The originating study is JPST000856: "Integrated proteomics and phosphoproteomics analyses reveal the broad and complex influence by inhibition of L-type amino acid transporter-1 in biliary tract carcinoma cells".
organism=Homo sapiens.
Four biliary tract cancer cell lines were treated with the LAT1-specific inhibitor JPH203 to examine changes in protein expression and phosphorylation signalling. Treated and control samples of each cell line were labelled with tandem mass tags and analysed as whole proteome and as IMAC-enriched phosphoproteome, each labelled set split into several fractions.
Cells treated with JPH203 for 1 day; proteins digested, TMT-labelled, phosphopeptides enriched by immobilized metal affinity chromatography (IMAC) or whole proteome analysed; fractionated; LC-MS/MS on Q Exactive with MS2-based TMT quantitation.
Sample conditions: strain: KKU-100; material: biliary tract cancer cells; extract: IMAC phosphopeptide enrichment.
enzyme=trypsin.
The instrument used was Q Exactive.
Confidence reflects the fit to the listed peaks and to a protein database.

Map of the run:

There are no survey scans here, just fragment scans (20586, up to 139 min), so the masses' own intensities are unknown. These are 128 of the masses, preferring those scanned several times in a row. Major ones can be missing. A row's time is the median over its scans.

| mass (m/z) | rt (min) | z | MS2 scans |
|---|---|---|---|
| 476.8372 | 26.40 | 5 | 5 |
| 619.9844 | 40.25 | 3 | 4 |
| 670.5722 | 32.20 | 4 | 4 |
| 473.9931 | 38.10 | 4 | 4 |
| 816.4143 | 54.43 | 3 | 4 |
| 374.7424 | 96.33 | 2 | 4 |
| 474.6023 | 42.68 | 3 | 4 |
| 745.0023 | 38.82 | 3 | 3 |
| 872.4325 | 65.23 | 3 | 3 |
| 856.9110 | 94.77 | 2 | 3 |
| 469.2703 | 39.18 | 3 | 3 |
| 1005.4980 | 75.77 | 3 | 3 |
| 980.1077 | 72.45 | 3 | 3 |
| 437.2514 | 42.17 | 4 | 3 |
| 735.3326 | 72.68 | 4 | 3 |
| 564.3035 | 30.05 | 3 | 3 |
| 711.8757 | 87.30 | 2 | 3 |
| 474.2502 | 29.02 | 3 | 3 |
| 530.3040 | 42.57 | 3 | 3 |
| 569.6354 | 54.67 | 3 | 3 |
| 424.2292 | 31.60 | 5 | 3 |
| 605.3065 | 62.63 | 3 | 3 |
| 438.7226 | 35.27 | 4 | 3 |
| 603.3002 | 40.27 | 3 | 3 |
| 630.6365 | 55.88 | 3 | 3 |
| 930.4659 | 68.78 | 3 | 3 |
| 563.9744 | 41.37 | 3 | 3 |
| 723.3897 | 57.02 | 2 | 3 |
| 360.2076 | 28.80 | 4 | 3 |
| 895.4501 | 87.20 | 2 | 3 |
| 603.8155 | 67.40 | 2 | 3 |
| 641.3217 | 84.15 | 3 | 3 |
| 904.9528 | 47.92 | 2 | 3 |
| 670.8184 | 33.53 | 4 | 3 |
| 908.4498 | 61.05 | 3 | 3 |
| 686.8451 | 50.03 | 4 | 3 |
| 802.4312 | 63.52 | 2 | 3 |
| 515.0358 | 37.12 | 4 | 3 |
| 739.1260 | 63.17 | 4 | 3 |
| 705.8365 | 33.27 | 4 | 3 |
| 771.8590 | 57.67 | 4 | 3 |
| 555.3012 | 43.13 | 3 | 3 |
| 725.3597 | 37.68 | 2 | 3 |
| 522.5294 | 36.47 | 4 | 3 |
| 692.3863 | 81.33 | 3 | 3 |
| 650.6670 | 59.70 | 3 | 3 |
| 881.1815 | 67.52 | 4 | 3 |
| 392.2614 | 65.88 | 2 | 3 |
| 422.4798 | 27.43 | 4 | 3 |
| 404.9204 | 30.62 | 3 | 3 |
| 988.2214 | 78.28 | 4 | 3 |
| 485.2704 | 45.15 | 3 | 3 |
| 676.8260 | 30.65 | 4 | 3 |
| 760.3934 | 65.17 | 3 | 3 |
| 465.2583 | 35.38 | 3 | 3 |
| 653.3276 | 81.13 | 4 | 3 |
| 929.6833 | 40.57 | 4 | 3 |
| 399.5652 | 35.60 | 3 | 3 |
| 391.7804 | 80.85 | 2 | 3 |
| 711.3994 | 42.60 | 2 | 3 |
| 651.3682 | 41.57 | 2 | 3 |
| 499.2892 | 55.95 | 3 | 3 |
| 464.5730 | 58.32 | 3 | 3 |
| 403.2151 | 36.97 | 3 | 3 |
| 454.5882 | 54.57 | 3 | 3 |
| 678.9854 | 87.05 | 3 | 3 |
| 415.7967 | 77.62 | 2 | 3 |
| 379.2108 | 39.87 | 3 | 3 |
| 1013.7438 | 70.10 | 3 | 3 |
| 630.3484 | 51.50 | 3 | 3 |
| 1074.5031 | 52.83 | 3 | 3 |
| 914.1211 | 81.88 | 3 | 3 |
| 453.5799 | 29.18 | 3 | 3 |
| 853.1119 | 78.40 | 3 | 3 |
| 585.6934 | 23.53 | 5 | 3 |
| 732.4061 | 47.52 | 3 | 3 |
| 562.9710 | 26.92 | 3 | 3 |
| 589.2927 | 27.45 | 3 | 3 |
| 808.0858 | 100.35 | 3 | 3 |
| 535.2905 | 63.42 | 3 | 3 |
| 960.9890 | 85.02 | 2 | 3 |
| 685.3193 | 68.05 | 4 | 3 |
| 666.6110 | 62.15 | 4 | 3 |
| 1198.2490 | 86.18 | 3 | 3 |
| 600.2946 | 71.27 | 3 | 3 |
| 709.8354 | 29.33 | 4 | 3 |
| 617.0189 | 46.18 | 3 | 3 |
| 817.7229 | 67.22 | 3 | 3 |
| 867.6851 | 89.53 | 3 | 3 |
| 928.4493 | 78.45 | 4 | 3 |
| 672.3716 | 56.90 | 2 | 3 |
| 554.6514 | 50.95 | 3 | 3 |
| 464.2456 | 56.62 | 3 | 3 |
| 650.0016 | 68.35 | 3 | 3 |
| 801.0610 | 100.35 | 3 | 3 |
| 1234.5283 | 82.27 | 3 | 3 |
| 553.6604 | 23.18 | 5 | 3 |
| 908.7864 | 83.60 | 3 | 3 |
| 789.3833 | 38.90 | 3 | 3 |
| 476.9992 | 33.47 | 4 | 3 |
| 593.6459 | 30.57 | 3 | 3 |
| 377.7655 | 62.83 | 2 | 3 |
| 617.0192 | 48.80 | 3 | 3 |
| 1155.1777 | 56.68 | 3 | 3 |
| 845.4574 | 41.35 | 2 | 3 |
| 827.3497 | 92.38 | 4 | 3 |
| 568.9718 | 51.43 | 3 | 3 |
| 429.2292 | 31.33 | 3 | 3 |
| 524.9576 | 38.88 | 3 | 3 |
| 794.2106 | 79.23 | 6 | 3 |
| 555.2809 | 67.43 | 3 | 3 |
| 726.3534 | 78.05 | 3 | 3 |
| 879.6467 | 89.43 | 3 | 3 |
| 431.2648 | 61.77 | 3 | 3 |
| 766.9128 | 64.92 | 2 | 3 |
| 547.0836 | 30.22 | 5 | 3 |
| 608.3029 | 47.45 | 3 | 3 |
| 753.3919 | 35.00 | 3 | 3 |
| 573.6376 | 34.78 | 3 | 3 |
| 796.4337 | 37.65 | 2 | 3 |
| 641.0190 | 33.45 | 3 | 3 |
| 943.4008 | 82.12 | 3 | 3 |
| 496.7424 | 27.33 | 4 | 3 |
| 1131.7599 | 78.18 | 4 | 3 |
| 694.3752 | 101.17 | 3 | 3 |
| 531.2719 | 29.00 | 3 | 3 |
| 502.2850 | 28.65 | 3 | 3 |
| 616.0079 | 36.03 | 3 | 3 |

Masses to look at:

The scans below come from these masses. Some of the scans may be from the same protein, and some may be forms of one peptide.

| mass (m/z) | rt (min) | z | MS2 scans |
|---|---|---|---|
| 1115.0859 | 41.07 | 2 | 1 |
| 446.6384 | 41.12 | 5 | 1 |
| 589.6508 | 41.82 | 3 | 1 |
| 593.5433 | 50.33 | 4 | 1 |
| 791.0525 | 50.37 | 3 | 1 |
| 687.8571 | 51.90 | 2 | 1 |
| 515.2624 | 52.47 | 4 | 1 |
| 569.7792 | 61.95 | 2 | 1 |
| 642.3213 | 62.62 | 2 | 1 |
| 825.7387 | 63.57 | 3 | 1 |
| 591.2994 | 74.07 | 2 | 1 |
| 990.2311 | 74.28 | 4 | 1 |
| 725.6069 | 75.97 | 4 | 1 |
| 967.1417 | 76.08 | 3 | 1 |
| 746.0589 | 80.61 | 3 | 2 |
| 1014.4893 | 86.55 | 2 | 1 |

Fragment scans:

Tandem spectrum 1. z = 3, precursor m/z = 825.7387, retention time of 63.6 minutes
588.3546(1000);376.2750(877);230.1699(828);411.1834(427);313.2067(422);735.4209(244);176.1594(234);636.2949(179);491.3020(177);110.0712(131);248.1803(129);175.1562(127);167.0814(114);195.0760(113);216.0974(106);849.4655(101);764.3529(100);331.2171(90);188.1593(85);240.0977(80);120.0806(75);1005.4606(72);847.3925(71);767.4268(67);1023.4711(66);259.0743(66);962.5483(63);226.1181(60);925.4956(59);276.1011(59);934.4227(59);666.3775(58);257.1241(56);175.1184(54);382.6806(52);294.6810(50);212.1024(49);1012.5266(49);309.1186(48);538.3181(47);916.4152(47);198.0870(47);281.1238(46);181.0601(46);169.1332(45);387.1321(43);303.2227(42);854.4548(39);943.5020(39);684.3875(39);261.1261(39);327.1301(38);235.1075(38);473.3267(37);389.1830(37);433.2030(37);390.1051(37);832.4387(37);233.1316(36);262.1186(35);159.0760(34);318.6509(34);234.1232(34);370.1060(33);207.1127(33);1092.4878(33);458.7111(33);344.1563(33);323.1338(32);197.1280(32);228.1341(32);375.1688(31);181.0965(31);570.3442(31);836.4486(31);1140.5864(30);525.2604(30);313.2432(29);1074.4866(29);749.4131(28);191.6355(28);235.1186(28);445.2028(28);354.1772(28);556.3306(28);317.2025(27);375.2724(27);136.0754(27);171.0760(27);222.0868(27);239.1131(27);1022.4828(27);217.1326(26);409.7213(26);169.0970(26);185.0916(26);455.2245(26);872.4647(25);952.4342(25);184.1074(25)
ID: [+229.1629]-T[+79.9663]PQQTSASQQM[+15.9949]LNFPDK[+229.1629]
Est. probability: 99%
Annotation: immonium F (120.0806); int(SA) (159.0760); int(SQ-H2O) (198.0870); int(SQ) (216.0974); int(PQ) (226.1181); int(LN) (228.1341); whole tag (230.1699); int(M[+15.9949]L-CO) (233.1316); int(NF-CO) (234.1232); int(QQ) (257.1241); int(M[+15.9949]L) (261.1261); int(NF) (262.1186); int(QM[+15.9949]) (276.1011); y3++ (294.6810); int(SQQ) (344.1563); int(PQQ) (354.1772); int(M[+15.9949]LN) (375.1688); y1+ (376.2750); int(QM[+15.9949]L) (389.1830); b1+ (411.1834); int(QQTS) (445.2028); int(PQQT) (455.2245); y2+ (491.3020); b3-H3PO4+ (538.3181); y3-H2O+ (570.3442); y3+ (588.3546); b3+ (636.2949); b4-H3PO4+ (666.3775); y4+ (735.4209); b4+ (764.3529); b5-H3PO4+ (767.4268); y5-NH3+ (832.4387); b5-H2O+ (847.3925); y5+ (849.4655); b6-H3PO4+ (854.4548); b7-H3PO4+ (925.4956); b6-H2O+ (934.4227); b6+ (952.4342); y6+ (962.5483); b7-H2O+ (1005.4606); b8-H3PO4+ (1012.5266); b7+ (1023.4711); b8-H2O+ (1092.4878); b9-H3PO4+ (1140.5864)

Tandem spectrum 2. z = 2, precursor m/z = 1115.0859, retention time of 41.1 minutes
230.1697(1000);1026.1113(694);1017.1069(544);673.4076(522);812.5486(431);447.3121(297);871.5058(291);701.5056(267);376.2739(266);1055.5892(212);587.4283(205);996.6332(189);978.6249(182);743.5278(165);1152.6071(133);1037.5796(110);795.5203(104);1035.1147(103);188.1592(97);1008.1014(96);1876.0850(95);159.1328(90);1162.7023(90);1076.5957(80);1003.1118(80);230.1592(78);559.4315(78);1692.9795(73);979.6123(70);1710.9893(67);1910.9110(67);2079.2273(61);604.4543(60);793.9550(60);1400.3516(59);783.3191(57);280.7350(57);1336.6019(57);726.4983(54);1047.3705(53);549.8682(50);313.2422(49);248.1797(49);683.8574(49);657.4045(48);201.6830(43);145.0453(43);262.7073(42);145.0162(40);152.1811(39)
ID: [+229.1629]-K[+229.1629]RS[+79.9663]PS[+79.9663]PSPTPEAK[+229.1629]
Est. probability: 85%
Could also be: [+229.1629]-K[+229.1629]RS[+79.9663]PSPS[+79.9663]PTPEAK[+229.1629] (confidence 10%)
Same sequence; the site is what is uncertain.
Annotation (best match): whole tag (230.1697); y1+ (376.2739); y2+ (447.3121); a1+ (559.4315); b1+ (587.4283); y4+ (673.4076); b2-NH3+ (726.4983); b2+ (743.5278); b3-H3PO4+ (812.5486); y6+ (871.5058); y8-H2O+ (1037.5796); y8+ (1055.5892); b5-H3PO4+ (1076.5957)

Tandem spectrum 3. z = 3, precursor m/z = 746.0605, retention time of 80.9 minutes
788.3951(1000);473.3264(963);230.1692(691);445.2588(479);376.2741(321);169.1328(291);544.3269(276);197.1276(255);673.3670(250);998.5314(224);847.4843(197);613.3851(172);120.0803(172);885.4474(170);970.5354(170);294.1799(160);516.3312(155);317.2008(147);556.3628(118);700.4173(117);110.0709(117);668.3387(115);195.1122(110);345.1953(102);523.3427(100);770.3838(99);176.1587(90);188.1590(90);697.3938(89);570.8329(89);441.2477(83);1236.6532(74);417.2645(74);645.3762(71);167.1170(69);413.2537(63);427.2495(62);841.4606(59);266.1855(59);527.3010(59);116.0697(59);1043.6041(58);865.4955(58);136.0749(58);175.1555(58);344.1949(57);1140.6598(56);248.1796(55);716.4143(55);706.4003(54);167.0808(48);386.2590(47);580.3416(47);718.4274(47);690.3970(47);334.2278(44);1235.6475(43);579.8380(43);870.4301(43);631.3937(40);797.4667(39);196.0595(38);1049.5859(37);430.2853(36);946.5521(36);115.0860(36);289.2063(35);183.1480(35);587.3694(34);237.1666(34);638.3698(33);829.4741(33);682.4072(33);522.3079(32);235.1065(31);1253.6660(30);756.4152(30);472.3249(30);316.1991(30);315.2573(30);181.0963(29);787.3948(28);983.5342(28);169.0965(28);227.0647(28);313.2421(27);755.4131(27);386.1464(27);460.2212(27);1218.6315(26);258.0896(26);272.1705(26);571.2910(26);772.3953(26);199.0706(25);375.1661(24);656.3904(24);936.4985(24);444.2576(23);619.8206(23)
ID: [+229.1629]-SQVEDPLPPVFSGT[+79.9663]PK[+229.1629]
Est. probability: 75%
Could also be: [+229.1629]-SQVEDPLPPVFS[+79.9663]GTPK[+229.1629] (confidence 25%)
Same sequence; the site is what is uncertain.
Annotation (best match): immonium F (120.0803); int(PP-CO) (167.1170); int(PV-CO) (169.1328); int(PP) (195.1122); int(PV) (197.1276); whole tag (230.1692); int(FS) (235.1065); y2++ (237.1666); a1+ (289.2063); int(PPV) (294.1799); b1+ (317.2008); int(PVF) (344.1949); y1+ (376.2741); a2+ (417.2645); b2-H2O+ (427.2495); int(PPVF) (441.2477); b2+ (445.2588); y2+ (473.3264); a3+ (516.3312); y8-H3PO4++ (522.3079); b3-NH3+ (527.3010); b3+ (544.3269); y3-H3PO4+ (556.3628); y9-H3PO4++ (570.8329); y8++ (571.2910); y4-H3PO4+ (613.3851); y9++ (619.8206); a4+ (645.3762); b4+ (673.3670); y5-H3PO4+ (700.4173); b5-H2O+ (770.3838); b5+ (788.3951); y6-H3PO4+ (847.4843); b6+ (885.4474); y7-H3PO4+ (946.5521); a7+ (970.5354); b7+ (998.5314); y8-H3PO4+ (1043.6041); y9-H3PO4+ (1140.6598)

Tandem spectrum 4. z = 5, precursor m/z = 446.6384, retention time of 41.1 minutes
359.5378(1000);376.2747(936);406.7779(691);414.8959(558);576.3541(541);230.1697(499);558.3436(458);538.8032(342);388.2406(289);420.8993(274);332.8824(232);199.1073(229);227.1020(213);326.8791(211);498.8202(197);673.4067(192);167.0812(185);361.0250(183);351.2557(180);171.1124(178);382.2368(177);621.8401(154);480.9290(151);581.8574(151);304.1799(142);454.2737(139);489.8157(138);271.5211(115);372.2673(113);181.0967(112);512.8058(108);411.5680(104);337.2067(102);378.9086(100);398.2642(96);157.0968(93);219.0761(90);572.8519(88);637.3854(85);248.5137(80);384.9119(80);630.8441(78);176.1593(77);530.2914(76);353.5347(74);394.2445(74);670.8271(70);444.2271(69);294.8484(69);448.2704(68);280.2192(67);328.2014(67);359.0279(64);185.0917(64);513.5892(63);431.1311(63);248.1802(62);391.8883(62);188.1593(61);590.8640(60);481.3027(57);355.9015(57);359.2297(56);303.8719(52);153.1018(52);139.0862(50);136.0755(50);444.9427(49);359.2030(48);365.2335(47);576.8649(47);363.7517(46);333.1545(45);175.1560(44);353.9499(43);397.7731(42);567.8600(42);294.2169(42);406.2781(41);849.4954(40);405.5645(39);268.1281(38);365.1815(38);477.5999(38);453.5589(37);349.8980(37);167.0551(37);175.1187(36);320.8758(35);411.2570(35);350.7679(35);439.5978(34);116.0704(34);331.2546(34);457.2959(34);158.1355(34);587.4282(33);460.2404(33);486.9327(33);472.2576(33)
Same neutral mass as scan 2, at another charge and at about the same time. Recurring here: scan 2's b1+, y1+ and y4+.
ID: [+229.1629]-K[+229.1629]RS[+79.9663]PS[+79.9663]PSPTPEAK[+229.1629]
Est. probability: 65%
Could also be: [+229.1629]-K[+229.1629]RS[+79.9663]PSPS[+79.9663]PTPEAK[+229.1629] (confidence 25%); [+229.1629]-K[+229.1629]RS[+79.9663]PSPSPT[+79.9663]PEAK[+229.1629] (confidence 5%)
Same sequence; the site is what is uncertain.
Annotation (best match): whole tag (230.1697); b2+++ (248.5137); b1++ (294.2169); b3+++ (304.1799); y4-H2O++ (328.2014); y4++ (337.2067); b2-NH3++ (363.7517); b2++ (372.2673); y1+ (376.2747); b3-H3PO4++ (406.7779); b7+++ (453.5589); b5-H3PO4++ (538.8032); y3-H2O+ (558.3436); y3+ (576.3541); b1+ (587.4282); b7-H3PO4++ (630.8441); b7-H2O++ (670.8271); y4+ (673.4067)

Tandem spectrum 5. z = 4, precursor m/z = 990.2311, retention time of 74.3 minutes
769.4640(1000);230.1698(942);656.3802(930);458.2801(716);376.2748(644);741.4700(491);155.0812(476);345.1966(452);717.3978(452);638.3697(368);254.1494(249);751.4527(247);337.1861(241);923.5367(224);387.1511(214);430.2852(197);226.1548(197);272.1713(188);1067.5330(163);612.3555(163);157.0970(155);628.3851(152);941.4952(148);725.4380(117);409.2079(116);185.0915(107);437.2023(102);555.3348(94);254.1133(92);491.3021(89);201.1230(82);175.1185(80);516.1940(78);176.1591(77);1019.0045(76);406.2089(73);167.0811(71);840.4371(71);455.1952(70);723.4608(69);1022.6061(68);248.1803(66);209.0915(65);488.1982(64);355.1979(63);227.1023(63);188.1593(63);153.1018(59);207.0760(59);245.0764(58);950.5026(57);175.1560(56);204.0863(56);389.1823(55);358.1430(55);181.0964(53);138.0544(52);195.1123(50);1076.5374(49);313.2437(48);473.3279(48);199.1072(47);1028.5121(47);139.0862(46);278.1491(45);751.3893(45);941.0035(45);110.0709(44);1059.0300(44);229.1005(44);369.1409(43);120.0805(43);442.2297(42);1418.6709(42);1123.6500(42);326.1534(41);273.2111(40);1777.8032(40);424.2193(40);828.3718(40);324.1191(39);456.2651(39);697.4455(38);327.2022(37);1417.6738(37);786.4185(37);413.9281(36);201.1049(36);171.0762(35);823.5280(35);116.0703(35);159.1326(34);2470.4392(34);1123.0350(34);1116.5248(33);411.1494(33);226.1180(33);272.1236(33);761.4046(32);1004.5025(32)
ID: unknown

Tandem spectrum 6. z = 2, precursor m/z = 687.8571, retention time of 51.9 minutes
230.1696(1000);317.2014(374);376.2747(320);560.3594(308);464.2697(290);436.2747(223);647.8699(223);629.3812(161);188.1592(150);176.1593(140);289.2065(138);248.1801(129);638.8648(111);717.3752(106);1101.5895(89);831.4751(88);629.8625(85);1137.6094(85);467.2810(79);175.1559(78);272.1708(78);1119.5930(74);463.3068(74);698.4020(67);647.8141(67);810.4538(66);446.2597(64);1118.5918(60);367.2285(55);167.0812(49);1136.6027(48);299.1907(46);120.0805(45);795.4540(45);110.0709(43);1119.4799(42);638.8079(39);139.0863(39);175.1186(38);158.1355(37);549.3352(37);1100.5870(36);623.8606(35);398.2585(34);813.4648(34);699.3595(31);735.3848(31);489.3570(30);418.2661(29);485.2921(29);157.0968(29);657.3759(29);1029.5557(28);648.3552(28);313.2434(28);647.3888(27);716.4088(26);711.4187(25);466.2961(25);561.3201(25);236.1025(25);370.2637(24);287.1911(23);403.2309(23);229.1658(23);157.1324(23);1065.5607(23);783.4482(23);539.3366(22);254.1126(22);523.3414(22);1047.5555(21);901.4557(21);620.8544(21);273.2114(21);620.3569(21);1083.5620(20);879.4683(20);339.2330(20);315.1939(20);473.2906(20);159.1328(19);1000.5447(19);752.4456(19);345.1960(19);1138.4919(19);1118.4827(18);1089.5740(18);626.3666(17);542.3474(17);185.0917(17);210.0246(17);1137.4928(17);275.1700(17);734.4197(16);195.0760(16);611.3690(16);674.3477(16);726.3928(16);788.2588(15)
ID: [+229.1629]-SFPSS[+79.9663]PSK[+229.1629]
Est. probability: 98%
Annotation: immonium F (120.0805); whole tag (230.1696); a1+ (289.2065); y4-H3PO4++ (315.1939); b1+ (317.2014); y1+ (376.2747); a2+ (436.2747); b2-H2O+ (446.2597); y2+ (463.3068); b2+ (464.2697); y3-H2O+ (542.3474); y3+ (560.3594); b3+ (561.3201); a4+ (620.3569); y4-H3PO4+ (629.3812); parent-H3PO4++ (638.8648); b4+ (648.3552); y5-H3PO4+ (716.4088); b5-H3PO4+ (717.3752); y6-H3PO4+ (813.4648); b7-H3PO4+ (901.4557)

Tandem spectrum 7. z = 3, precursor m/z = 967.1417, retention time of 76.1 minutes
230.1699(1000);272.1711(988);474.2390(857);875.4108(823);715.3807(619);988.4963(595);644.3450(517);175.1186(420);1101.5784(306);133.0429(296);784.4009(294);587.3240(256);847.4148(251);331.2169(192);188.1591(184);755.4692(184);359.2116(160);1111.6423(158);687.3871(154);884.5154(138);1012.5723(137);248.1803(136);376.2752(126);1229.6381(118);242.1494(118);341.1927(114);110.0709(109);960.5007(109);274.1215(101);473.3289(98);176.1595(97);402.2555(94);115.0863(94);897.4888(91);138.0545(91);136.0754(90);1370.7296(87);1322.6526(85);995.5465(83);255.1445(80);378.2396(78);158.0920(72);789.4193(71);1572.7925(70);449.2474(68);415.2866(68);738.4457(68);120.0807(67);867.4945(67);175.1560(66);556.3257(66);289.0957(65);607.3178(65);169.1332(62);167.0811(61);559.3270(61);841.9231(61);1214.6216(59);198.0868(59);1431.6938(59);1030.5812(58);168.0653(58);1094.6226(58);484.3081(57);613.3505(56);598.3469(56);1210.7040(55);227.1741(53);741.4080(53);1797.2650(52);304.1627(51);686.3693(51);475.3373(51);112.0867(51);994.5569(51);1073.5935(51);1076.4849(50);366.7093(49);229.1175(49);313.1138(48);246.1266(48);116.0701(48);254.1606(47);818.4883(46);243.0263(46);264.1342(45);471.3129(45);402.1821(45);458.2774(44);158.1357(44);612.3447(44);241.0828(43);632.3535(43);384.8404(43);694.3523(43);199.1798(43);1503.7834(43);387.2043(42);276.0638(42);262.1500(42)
ID: [+229.1629]-EDLGAC[+57.0215]LLQSDC[+57.0215]VVQEGK[+229.1629]S[+79.9663]PR
Est. probability: 99%
Annotation: immonium R-NH3 (112.0867); immonium C(cam) (133.0429); y1-NH3+ (158.0920); y1+ (175.1186); int(LL-CO) (199.1798); int(LL) (227.1741); int(DL) (229.1175); whole tag (230.1699); int(LQ) (242.1494); int(C[+57.0215]L-CO) (246.1266); y2-H2O+ (254.1606); y2-NH3+ (255.1445); y2+ (272.1711); int(C[+57.0215]L) (274.1215); int(DC[+57.0215]) (276.0638); int(GAC[+57.0215]) (289.0957); a1+ (331.2169); y3-H3PO4+ (341.1927); b1+ (359.2116); y5-H3PO4++ (378.2396); int(C[+57.0215]LL) (387.2043); int(LGAC[+57.0215]) (402.1821); int(GK[+229.1629]) (415.2866); b2+ (474.2390); y8-H3PO4++ (556.3257); a3+ (559.3270); b3+ (587.3240); b4+ (644.3450); a5+ (687.3871); b5+ (715.3807); y5-H3PO4+ (755.4692); a6+ (847.4148); b6+ (875.4108); y6-H3PO4+ (884.5154); a7+ (960.5007); b7+ (988.4963); y7-H3PO4+ (1012.5723); b8+ (1101.5784); y8-H3PO4+ (1111.6423); y9-H3PO4+ (1210.7040); b9+ (1229.6381); y10-H3PO4+ (1370.7296); b11+ (1431.6938); y12-H3PO4+ (1572.7925)

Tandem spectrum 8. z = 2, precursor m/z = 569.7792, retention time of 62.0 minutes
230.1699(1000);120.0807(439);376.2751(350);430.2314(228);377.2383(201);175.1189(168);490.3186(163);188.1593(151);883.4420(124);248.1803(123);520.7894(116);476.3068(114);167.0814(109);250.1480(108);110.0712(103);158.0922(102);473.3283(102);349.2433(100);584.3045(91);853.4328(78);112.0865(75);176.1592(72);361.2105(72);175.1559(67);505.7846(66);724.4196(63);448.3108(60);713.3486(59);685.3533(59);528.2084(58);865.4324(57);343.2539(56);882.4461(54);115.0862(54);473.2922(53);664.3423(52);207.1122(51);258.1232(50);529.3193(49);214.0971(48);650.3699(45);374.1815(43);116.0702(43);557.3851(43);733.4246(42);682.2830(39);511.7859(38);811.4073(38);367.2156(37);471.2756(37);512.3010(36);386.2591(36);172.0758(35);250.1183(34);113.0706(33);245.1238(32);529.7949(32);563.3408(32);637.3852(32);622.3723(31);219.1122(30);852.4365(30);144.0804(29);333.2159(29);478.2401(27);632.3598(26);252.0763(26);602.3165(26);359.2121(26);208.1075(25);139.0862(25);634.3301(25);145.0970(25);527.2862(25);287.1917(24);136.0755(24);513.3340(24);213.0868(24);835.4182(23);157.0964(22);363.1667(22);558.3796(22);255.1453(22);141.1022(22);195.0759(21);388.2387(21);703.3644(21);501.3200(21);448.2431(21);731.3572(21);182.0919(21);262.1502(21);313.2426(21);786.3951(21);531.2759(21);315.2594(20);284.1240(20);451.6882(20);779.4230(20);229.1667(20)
ID: [+229.1629]-FVSS[+79.9663]FSR
Est. probability: 95%
Annotation: immonium R-NH3 (112.0865); immonium F (120.0807); y1-NH3+ (158.0922); y1+ (175.1189); whole tag (230.1699); y2-NH3+ (245.1238); y2+ (262.1502); a1+ (349.2433); b1+ (377.2383); a2+ (448.3108); b2+ (476.3068); y4-H3PO4+ (478.2401); parent-H3PO4++ (520.7894); b3+ (563.3408); b4-H3PO4+ (632.3598); y6-H3PO4+ (664.3423); b5-H3PO4+ (779.4230)

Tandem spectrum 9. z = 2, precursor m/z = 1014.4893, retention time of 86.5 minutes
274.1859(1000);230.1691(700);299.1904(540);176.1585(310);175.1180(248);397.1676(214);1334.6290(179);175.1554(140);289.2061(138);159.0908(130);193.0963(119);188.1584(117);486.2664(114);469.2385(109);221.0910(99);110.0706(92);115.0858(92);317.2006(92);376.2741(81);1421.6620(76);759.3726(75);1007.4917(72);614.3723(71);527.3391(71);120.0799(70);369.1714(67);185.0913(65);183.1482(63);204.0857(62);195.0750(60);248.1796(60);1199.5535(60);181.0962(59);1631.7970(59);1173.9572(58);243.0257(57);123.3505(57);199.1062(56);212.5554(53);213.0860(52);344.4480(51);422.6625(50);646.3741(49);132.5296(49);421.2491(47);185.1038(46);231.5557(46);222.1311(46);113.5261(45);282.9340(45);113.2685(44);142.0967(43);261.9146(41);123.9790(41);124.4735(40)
ID: [+229.1629]-S[+79.9663]PLSPTETFSWPDVR
Est. probability: 98%
Annotation: immonium F (120.0799); immonium W (159.0908); y1+ (175.1180); whole tag (230.1691); y2+ (274.1859); a1+ (369.1714); b1+ (397.1676); y4-NH3+ (469.2385); y4+ (486.2664); y6+ (759.3726); y8+ (1007.4917); y11+ (1334.6290); y12+ (1421.6620); y14+ (1631.7970)

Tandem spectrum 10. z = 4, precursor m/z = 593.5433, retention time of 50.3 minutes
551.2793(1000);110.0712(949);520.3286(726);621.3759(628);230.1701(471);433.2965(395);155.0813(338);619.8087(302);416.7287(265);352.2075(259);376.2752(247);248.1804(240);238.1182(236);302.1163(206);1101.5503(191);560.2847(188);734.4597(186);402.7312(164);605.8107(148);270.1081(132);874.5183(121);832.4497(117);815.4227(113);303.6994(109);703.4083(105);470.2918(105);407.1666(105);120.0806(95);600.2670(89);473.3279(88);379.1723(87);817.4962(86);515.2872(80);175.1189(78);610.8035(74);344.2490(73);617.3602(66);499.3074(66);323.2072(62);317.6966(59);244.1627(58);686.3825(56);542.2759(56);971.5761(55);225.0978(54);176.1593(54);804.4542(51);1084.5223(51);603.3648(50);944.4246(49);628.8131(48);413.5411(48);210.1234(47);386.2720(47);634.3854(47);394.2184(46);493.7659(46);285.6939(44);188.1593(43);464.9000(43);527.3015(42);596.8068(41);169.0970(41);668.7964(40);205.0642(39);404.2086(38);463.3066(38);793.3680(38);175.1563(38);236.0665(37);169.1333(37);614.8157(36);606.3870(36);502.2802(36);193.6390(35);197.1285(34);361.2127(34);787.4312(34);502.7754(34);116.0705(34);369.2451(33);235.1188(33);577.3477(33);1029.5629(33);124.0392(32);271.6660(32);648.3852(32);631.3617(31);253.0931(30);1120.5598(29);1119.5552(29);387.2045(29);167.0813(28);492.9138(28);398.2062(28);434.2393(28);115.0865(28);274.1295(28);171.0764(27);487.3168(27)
ID: [+229.1629]-RTFS[+79.9663]EPGDHPGM[+15.9949]LTSGK[+229.1629]
Est. probability: 99%
Annotation: immonium H (110.0712); immonium F (120.0806); int(PG) (155.0813); b1++ (193.6390); int(GM[+15.9949]) (205.0642); int(DH-CO) (225.0978); whole tag (230.1701); int(HP) (235.1188); b2++ (244.1627); int(DH) (253.0931); int(PGD) (270.1081); int(PGM[+15.9949]) (302.1163); b3++ (317.6966); b4-H3PO4++ (352.2075); y1+ (376.2752); b1+ (386.2720); int(PGDH) (407.1666); b5-H3PO4++ (416.7287); y2+ (433.2965); b2-NH3+ (470.2918); b2+ (487.3168); b7-H3PO4++ (493.7659); y3+ (520.3286); b8-H3PO4++ (551.2793); b8++ (600.2670); y4-H2O+ (603.3648); a3+ (606.3870); b3-NH3+ (617.3602); b9-H3PO4++ (619.8087); y4+ (621.3759); b3+ (634.3854); b9++ (668.7964); b4-H3PO4+ (703.4083); y5+ (734.4597); y6-CH4SO+ (817.4962); b5-H3PO4+ (832.4497); y7-CH4SO+ (874.5183); y8-CH4SO+ (971.5761); b8-H3PO4+ (1101.5503)

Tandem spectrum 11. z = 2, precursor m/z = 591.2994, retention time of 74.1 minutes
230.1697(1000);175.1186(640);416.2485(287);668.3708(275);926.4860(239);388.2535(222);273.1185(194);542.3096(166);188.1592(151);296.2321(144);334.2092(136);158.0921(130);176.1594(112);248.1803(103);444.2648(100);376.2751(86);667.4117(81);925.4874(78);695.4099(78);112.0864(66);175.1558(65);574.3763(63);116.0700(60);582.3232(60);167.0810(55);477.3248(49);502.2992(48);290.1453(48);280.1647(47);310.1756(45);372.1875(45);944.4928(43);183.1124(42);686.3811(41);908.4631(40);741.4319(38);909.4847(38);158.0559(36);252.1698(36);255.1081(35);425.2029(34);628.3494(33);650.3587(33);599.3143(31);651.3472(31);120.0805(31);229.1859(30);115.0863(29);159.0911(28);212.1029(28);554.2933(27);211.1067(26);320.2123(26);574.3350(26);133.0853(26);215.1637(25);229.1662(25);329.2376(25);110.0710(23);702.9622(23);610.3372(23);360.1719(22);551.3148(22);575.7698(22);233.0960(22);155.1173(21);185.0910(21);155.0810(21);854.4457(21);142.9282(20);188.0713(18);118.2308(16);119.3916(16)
ID: [+229.1629]-WPS[+79.9663]LVDR
Est. probability: 99%
Annotation: immonium R-NH3 (112.0864); y1-NH3+ (158.0921); immonium W (159.0911); y1+ (175.1186); whole tag (230.1697); y2-NH3+ (273.1185); y2+ (290.1453); y3-NH3+ (372.1875); a1+ (388.2535); b1+ (416.2485); y4+ (502.2992); parent-H3PO4++ (542.3096); b3-H3PO4+ (582.3232); y6-H3PO4+ (668.3708); b4-H3PO4+ (695.4099)

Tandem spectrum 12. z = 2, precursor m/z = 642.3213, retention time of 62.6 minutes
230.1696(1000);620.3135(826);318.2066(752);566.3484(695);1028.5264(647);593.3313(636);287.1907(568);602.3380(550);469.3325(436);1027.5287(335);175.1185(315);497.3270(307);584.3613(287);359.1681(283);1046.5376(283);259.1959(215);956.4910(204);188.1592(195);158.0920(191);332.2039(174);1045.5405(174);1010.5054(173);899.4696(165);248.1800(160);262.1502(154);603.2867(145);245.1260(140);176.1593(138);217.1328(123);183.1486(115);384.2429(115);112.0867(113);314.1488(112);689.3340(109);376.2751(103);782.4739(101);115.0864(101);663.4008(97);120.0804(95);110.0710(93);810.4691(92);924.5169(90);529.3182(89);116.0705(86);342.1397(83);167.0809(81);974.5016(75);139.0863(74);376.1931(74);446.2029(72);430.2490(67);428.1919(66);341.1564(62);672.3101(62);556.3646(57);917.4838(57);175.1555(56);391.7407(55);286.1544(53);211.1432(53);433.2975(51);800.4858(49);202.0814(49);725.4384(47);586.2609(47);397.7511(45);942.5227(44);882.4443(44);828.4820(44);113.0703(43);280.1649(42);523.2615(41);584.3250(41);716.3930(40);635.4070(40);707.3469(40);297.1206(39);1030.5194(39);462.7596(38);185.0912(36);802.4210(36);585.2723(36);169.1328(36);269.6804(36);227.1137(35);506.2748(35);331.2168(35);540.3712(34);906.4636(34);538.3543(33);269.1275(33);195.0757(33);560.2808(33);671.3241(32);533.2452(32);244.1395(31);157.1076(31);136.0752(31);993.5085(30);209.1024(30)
ID: [+229.1629]-GPLS[+79.9663]PFNSR
Est. probability: 99%
Annotation: immonium R-NH3 (112.0867); immonium F (120.0804); y1-H2O+ (157.1076); y1-NH3+ (158.0920); y1+ (175.1185); int(PL-CO) (183.1486); int(NS) (202.0814); int(PL) (211.1432); whole tag (230.1696); y2-H2O+ (244.1395); y2-NH3+ (245.1260); a1+ (259.1959); y2+ (262.1502); b1+ (287.1907); y3-NH3+ (359.1681); y3+ (376.1931); b2+ (384.2429); int(PFNS) (446.2029); a3+ (469.3325); b3+ (497.3270); y4+ (523.2615); b4-H3PO4+ (566.3484); parent-H3PO4++ (593.3313); y5-NH3+ (603.2867); y5+ (620.3135); b5-H3PO4+ (663.4008); y6-H3PO4+ (689.3340); y7-H3PO4+ (802.4210); b6-H3PO4+ (810.4691); y8-H3PO4+ (899.4696); b7-H3PO4+ (924.5169)

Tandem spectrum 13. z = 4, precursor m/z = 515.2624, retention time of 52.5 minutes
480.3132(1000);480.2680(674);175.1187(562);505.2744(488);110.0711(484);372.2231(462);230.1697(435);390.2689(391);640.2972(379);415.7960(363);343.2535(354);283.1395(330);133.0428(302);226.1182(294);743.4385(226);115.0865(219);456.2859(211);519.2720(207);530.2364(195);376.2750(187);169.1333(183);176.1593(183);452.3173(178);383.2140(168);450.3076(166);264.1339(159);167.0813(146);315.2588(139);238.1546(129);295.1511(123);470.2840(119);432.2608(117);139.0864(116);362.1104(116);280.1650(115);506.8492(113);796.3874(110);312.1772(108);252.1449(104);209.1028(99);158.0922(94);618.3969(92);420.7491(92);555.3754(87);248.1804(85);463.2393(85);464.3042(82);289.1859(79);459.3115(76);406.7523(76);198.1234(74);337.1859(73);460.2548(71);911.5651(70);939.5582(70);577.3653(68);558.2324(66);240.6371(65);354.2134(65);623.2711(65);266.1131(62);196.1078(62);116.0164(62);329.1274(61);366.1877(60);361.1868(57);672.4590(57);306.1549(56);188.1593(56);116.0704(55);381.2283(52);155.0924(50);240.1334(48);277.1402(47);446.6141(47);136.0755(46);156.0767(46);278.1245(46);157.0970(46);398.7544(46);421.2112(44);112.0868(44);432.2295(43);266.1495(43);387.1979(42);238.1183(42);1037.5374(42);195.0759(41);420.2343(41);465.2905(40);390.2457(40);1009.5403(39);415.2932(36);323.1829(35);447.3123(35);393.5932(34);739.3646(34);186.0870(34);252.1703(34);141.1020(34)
ID: [+229.1629]-LHPPS[+79.9663]PVPQGVC[+57.0215]PAHR
Est. probability: 99%
Annotation: immonium H (110.0711); immonium R-NH3 (112.0868); immonium C(cam) (133.0428); int(GV) (157.0970); y1-NH3+ (158.0922); y1+ (175.1187); int(QG) (186.0870); int(PQ-CO) (198.1234); int(AH) (209.1028); int(PQ) (226.1182); whole tag (230.1697); y4++ (240.6371); int(PQG) (283.1395); b3++ (289.1859); y2-NH3+ (295.1511); int(PAH) (306.1549); y2+ (312.1772); a1+ (315.2588); int(C[+57.0215]PA) (329.1274); b1+ (343.2535); int(PPS[+79.9663]) (362.1104); y3-NH3+ (366.1877); b5-H3PO4++ (372.2231); y3+ (383.2140); b6-H3PO4++ (420.7491); b5++ (421.2112); a2+ (452.3173); y4-NH3+ (463.2393); b7-H3PO4++ (470.2840); y4+ (480.2680); b2+ (480.3132); b7++ (519.2720); int(PPS[+79.9663]PV) (558.2324); b3+ (577.3653); y5-NH3+ (623.2711); y5+ (640.2972); y6+ (739.3646); b5-H3PO4+ (743.4385); y7+ (796.3874); b7-H3PO4+ (939.5582); a7+ (1009.5403); b7+ (1037.5374)

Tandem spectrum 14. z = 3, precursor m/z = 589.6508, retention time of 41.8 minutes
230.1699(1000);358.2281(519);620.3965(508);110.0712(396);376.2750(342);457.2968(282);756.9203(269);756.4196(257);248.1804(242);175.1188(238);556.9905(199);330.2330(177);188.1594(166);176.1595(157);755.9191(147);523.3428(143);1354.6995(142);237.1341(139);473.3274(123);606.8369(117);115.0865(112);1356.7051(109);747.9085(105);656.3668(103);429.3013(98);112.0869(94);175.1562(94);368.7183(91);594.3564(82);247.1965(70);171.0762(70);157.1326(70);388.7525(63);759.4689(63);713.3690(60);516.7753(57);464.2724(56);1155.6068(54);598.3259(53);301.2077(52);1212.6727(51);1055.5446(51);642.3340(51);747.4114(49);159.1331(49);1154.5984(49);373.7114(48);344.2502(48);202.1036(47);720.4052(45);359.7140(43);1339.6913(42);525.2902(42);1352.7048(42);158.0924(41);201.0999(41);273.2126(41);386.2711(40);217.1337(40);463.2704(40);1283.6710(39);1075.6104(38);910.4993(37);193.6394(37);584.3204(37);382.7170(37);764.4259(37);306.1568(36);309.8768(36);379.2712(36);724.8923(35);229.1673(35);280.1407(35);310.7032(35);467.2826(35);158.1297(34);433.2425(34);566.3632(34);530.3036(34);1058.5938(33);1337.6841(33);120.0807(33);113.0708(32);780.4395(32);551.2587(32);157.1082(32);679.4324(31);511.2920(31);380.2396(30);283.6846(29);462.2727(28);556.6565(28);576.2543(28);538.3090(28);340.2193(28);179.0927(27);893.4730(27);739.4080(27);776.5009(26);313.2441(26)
ID: [+229.1629]-QVHS[+79.9663]TERPFK[+229.1629]
Est. probability: 75%
Could also be: [+229.1629]-QVHST[+79.9663]ERPFK[+229.1629] (confidence 20%)
Same sequence; the site is what is uncertain.
Annotation (best match): immonium H (110.0712); immonium R-NH3 (112.0869); immonium F (120.0807); whole tag (230.1699); y3++ (310.7032); a1+ (330.2330); b1+ (358.2281); y1+ (376.2750); y4-NH3++ (380.2396); b5-H3PO4++ (382.7170); y4++ (388.7525); a2+ (429.3013); b2+ (457.2968); y2+ (523.3428); b7-H3PO4++ (525.2902); y7-H3PO4++ (538.3090); parent-H3PO4+++ (556.9905); a3+ (566.3632); b3+ (594.3564); y8-H3PO4++ (606.8369); y3+ (620.3965); y9-H3PO4++ (656.3668); y4-NH3+ (759.4689); b5-H3PO4+ (764.4259); y4+ (776.5009); b6-H3PO4+ (893.4730); y7-H3PO4+ (1075.6104); y8-H3PO4+ (1212.6727)

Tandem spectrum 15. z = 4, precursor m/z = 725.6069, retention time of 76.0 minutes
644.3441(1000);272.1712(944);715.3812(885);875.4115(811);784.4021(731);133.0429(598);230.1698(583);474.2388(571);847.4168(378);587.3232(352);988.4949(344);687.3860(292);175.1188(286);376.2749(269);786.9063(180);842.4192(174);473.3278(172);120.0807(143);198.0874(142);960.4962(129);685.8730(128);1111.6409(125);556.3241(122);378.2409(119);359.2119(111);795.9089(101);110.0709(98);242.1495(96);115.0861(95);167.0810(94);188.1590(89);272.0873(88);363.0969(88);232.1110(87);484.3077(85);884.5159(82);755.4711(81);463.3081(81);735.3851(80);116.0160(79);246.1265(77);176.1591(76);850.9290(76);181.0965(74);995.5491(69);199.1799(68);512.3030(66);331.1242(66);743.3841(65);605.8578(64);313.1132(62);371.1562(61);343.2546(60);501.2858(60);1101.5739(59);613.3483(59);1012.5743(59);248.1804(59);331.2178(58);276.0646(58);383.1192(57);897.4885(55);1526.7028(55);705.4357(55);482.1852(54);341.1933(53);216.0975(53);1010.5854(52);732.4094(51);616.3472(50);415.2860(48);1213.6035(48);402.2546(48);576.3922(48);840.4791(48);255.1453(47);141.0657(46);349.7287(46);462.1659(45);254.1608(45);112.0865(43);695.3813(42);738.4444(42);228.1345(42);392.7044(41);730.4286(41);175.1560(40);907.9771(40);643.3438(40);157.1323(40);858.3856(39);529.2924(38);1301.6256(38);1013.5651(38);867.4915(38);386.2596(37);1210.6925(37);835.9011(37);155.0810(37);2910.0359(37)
Same neutral mass as scan 7, at another charge and at about the same time. Shared peaks include scan 7's b3+, b4+, b5+, b6+, b7+, b8+, y1+ and y2+.
ID: [+229.1629]-EDLGAC[+57.0215]LLQSDC[+57.0215]VVQEGK[+229.1629]S[+79.9663]PR
Est. probability: 99%
Annotation: immonium R-NH3 (112.0865); immonium C(cam) (133.0429); y1+ (175.1188); int(QS-H2O) (198.0874); int(QS) (216.0975); int(VQ) (228.1345); whole tag (230.1698); int(LQ) (242.1495); y2-H2O+ (254.1608); y2-NH3+ (255.1453); y2+ (272.1712); int(DC[+57.0215]) (276.0646); int(QSD-H2O) (313.1132); int(QSD) (331.1242); a1+ (331.2178); y3-H3PO4+ (341.1933); y4-H3PO4++ (349.7287); b1+ (359.2119); int(SDC[+57.0215]) (363.0969); y5-H3PO4++ (378.2409); int(GK[+229.1629]) (415.2860); int(SDC[+57.0215]V) (462.1659); b2+ (474.2388); y8-H3PO4++ (556.3241); b3+ (587.3232); y9-H3PO4++ (605.8578); a4+ (616.3472); b4+ (644.3441); y10-H3PO4++ (685.8730); a5+ (687.3860); b5+ (715.3812); y11-H3PO4++ (743.3841); y5-H3PO4+ (755.4711); y12-H3PO4++ (786.9063); a6+ (847.4168); y13-H3PO4++ (850.9290); b6+ (875.4115); y6-H3PO4+ (884.5159); a7+ (960.4962); b7+ (988.4949); y7-H3PO4+ (1012.5743); b8+ (1101.5739); y8-H3PO4+ (1111.6409)

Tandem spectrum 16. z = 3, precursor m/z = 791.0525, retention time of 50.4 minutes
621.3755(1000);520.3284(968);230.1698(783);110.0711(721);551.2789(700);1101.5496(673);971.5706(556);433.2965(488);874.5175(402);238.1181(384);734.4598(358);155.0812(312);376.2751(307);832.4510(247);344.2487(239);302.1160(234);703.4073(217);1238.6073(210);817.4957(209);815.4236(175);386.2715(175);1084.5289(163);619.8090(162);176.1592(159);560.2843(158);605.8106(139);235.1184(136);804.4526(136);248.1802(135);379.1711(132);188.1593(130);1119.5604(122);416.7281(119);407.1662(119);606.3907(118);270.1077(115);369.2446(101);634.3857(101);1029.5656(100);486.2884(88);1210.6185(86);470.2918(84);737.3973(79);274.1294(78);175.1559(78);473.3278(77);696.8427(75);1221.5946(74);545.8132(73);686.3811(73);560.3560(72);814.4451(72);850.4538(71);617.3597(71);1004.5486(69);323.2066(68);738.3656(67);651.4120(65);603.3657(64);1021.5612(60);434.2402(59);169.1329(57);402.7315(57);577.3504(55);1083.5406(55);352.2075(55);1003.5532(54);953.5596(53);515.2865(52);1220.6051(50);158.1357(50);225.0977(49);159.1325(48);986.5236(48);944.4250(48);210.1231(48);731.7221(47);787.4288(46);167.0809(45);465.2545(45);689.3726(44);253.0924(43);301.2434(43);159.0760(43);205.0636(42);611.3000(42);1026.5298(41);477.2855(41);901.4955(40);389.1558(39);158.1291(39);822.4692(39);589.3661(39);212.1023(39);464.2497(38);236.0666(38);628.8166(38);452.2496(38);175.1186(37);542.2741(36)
The same neutral mass as scan 10, at another charge and at about the same time. Shared peaks include scan 10's b1+, b3+, y1+, y2+, y3+, y4+ and y5+.
ID: [+229.1629]-RTFS[+79.9663]EPGDHPGM[+15.9949]LTSGK[+229.1629]
Est. probability: 99%
Annotation: immonium H (110.0711); int(PG) (155.0812); int(GM[+15.9949]) (205.0636); int(DH-CO) (225.0977); whole tag (230.1698); int(HP) (235.1184); int(DH) (253.0924); int(PGD) (270.1077); int(PGM[+15.9949]) (302.1160); b4-H3PO4++ (352.2075); y1+ (376.2751); b1+ (386.2715); int(PGDH) (407.1662); b5-H3PO4++ (416.7281); y2+ (433.2965); b6-H3PO4++ (465.2545); b2-NH3+ (470.2918); y3+ (520.3284); b8-H3PO4++ (551.2789); y4-H2O+ (603.3657); a3+ (606.3907); b3-NH3+ (617.3597); b9-H3PO4++ (619.8090); y4+ (621.3755); b3+ (634.3857); b11-H3PO4++ (696.8427); b4-H3PO4+ (703.4073); y5+ (734.4598); y6-CH4SO+ (817.4957); b5-H3PO4+ (832.4510); y7-CH4SO+ (874.5175); y8-CH4SO+ (971.5706); b7-H3PO4+ (986.5236); b8-H3PO4+ (1101.5496); b9-H3PO4+ (1238.6073)

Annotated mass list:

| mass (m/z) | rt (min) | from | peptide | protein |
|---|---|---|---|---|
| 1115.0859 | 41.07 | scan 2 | [+229.1629]-K[+229.1629]RS[+79.9663]PS[+79.9663]PSPTPEAK[+229.1629] (site uncertain) | SMARCC2 |
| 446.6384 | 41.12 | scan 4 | [+229.1629]-K[+229.1629]RS[+79.9663]PS[+79.9663]PSPTPEAK[+229.1629] (site uncertain) | SMARCC2 |
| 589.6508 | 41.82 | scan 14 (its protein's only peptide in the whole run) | [+229.1629]-QVHS[+79.9663]TERPFK[+229.1629] (site uncertain) | MAZ (rests on one peptide) |
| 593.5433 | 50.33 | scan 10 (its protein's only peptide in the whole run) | [+229.1629]-RTFS[+79.9663]EPGDHPGM[+15.9949]LTSGK[+229.1629] | UCK1 (rests on one peptide) |
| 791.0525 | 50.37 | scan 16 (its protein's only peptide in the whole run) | [+229.1629]-RTFS[+79.9663]EPGDHPGM[+15.9949]LTSGK[+229.1629] | UCK1 (rests on one peptide) |
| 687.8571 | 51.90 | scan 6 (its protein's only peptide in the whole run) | [+229.1629]-SFPSS[+79.9663]PSK[+229.1629] | EHMT2 (rests on one peptide) |
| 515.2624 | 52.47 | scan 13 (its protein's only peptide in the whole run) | [+229.1629]-LHPPS[+79.9663]PVPQGVC[+57.0215]PAHR | TRIM11 (rests on one peptide) |
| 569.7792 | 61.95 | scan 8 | [+229.1629]-FVSS[+79.9663]FSR | PLEKHG3 |
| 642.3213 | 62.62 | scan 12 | [+229.1629]-GPLS[+79.9663]PFNSR | PLEKHG3 |
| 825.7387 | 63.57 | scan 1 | [+229.1629]-T[+79.9663]PQQTSASQQM[+15.9949]LNFPDK[+229.1629] | SMARCC2 |
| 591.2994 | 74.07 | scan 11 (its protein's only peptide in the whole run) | [+229.1629]-WPS[+79.9663]LVDR | LYST (rests on one peptide) |
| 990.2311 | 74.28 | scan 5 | not assigned | - |
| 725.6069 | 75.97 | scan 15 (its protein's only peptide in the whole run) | [+229.1629]-EDLGAC[+57.0215]LLQSDC[+57.0215]VVQEGK[+229.1629]S[+79.9663]PR | COA5 (rests on one peptide) |
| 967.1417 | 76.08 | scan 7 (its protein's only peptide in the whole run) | [+229.1629]-EDLGAC[+57.0215]LLQSDC[+57.0215]VVQEGK[+229.1629]S[+79.9663]PR | COA5 (rests on one peptide) |
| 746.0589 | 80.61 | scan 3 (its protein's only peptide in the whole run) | [+229.1629]-SQVEDPLPPVFSGT[+79.9663]PK[+229.1629] (site uncertain) | MAPK7 (rests on one peptide) |
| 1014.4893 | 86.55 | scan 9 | [+229.1629]-S[+79.9663]PLSPTETFSWPDVR | PLEKHG3 |

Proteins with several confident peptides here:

- Scans 1, 2 and 4: 2 peptides of SWI/SNF complex subunit SMARCC2 (SMARCC2, Q8TAQ2). These scans cover residues 300-312 and 548-564 of its 1214 residues.
- Scans 8, 9 and 12: 3 peptides of Pleckstrin homology domain-containing family G member 3 (PLEKHG3, A1L390). These scans cover residues 73-81, 609-615 and 1037-1051 of its 1219 residues.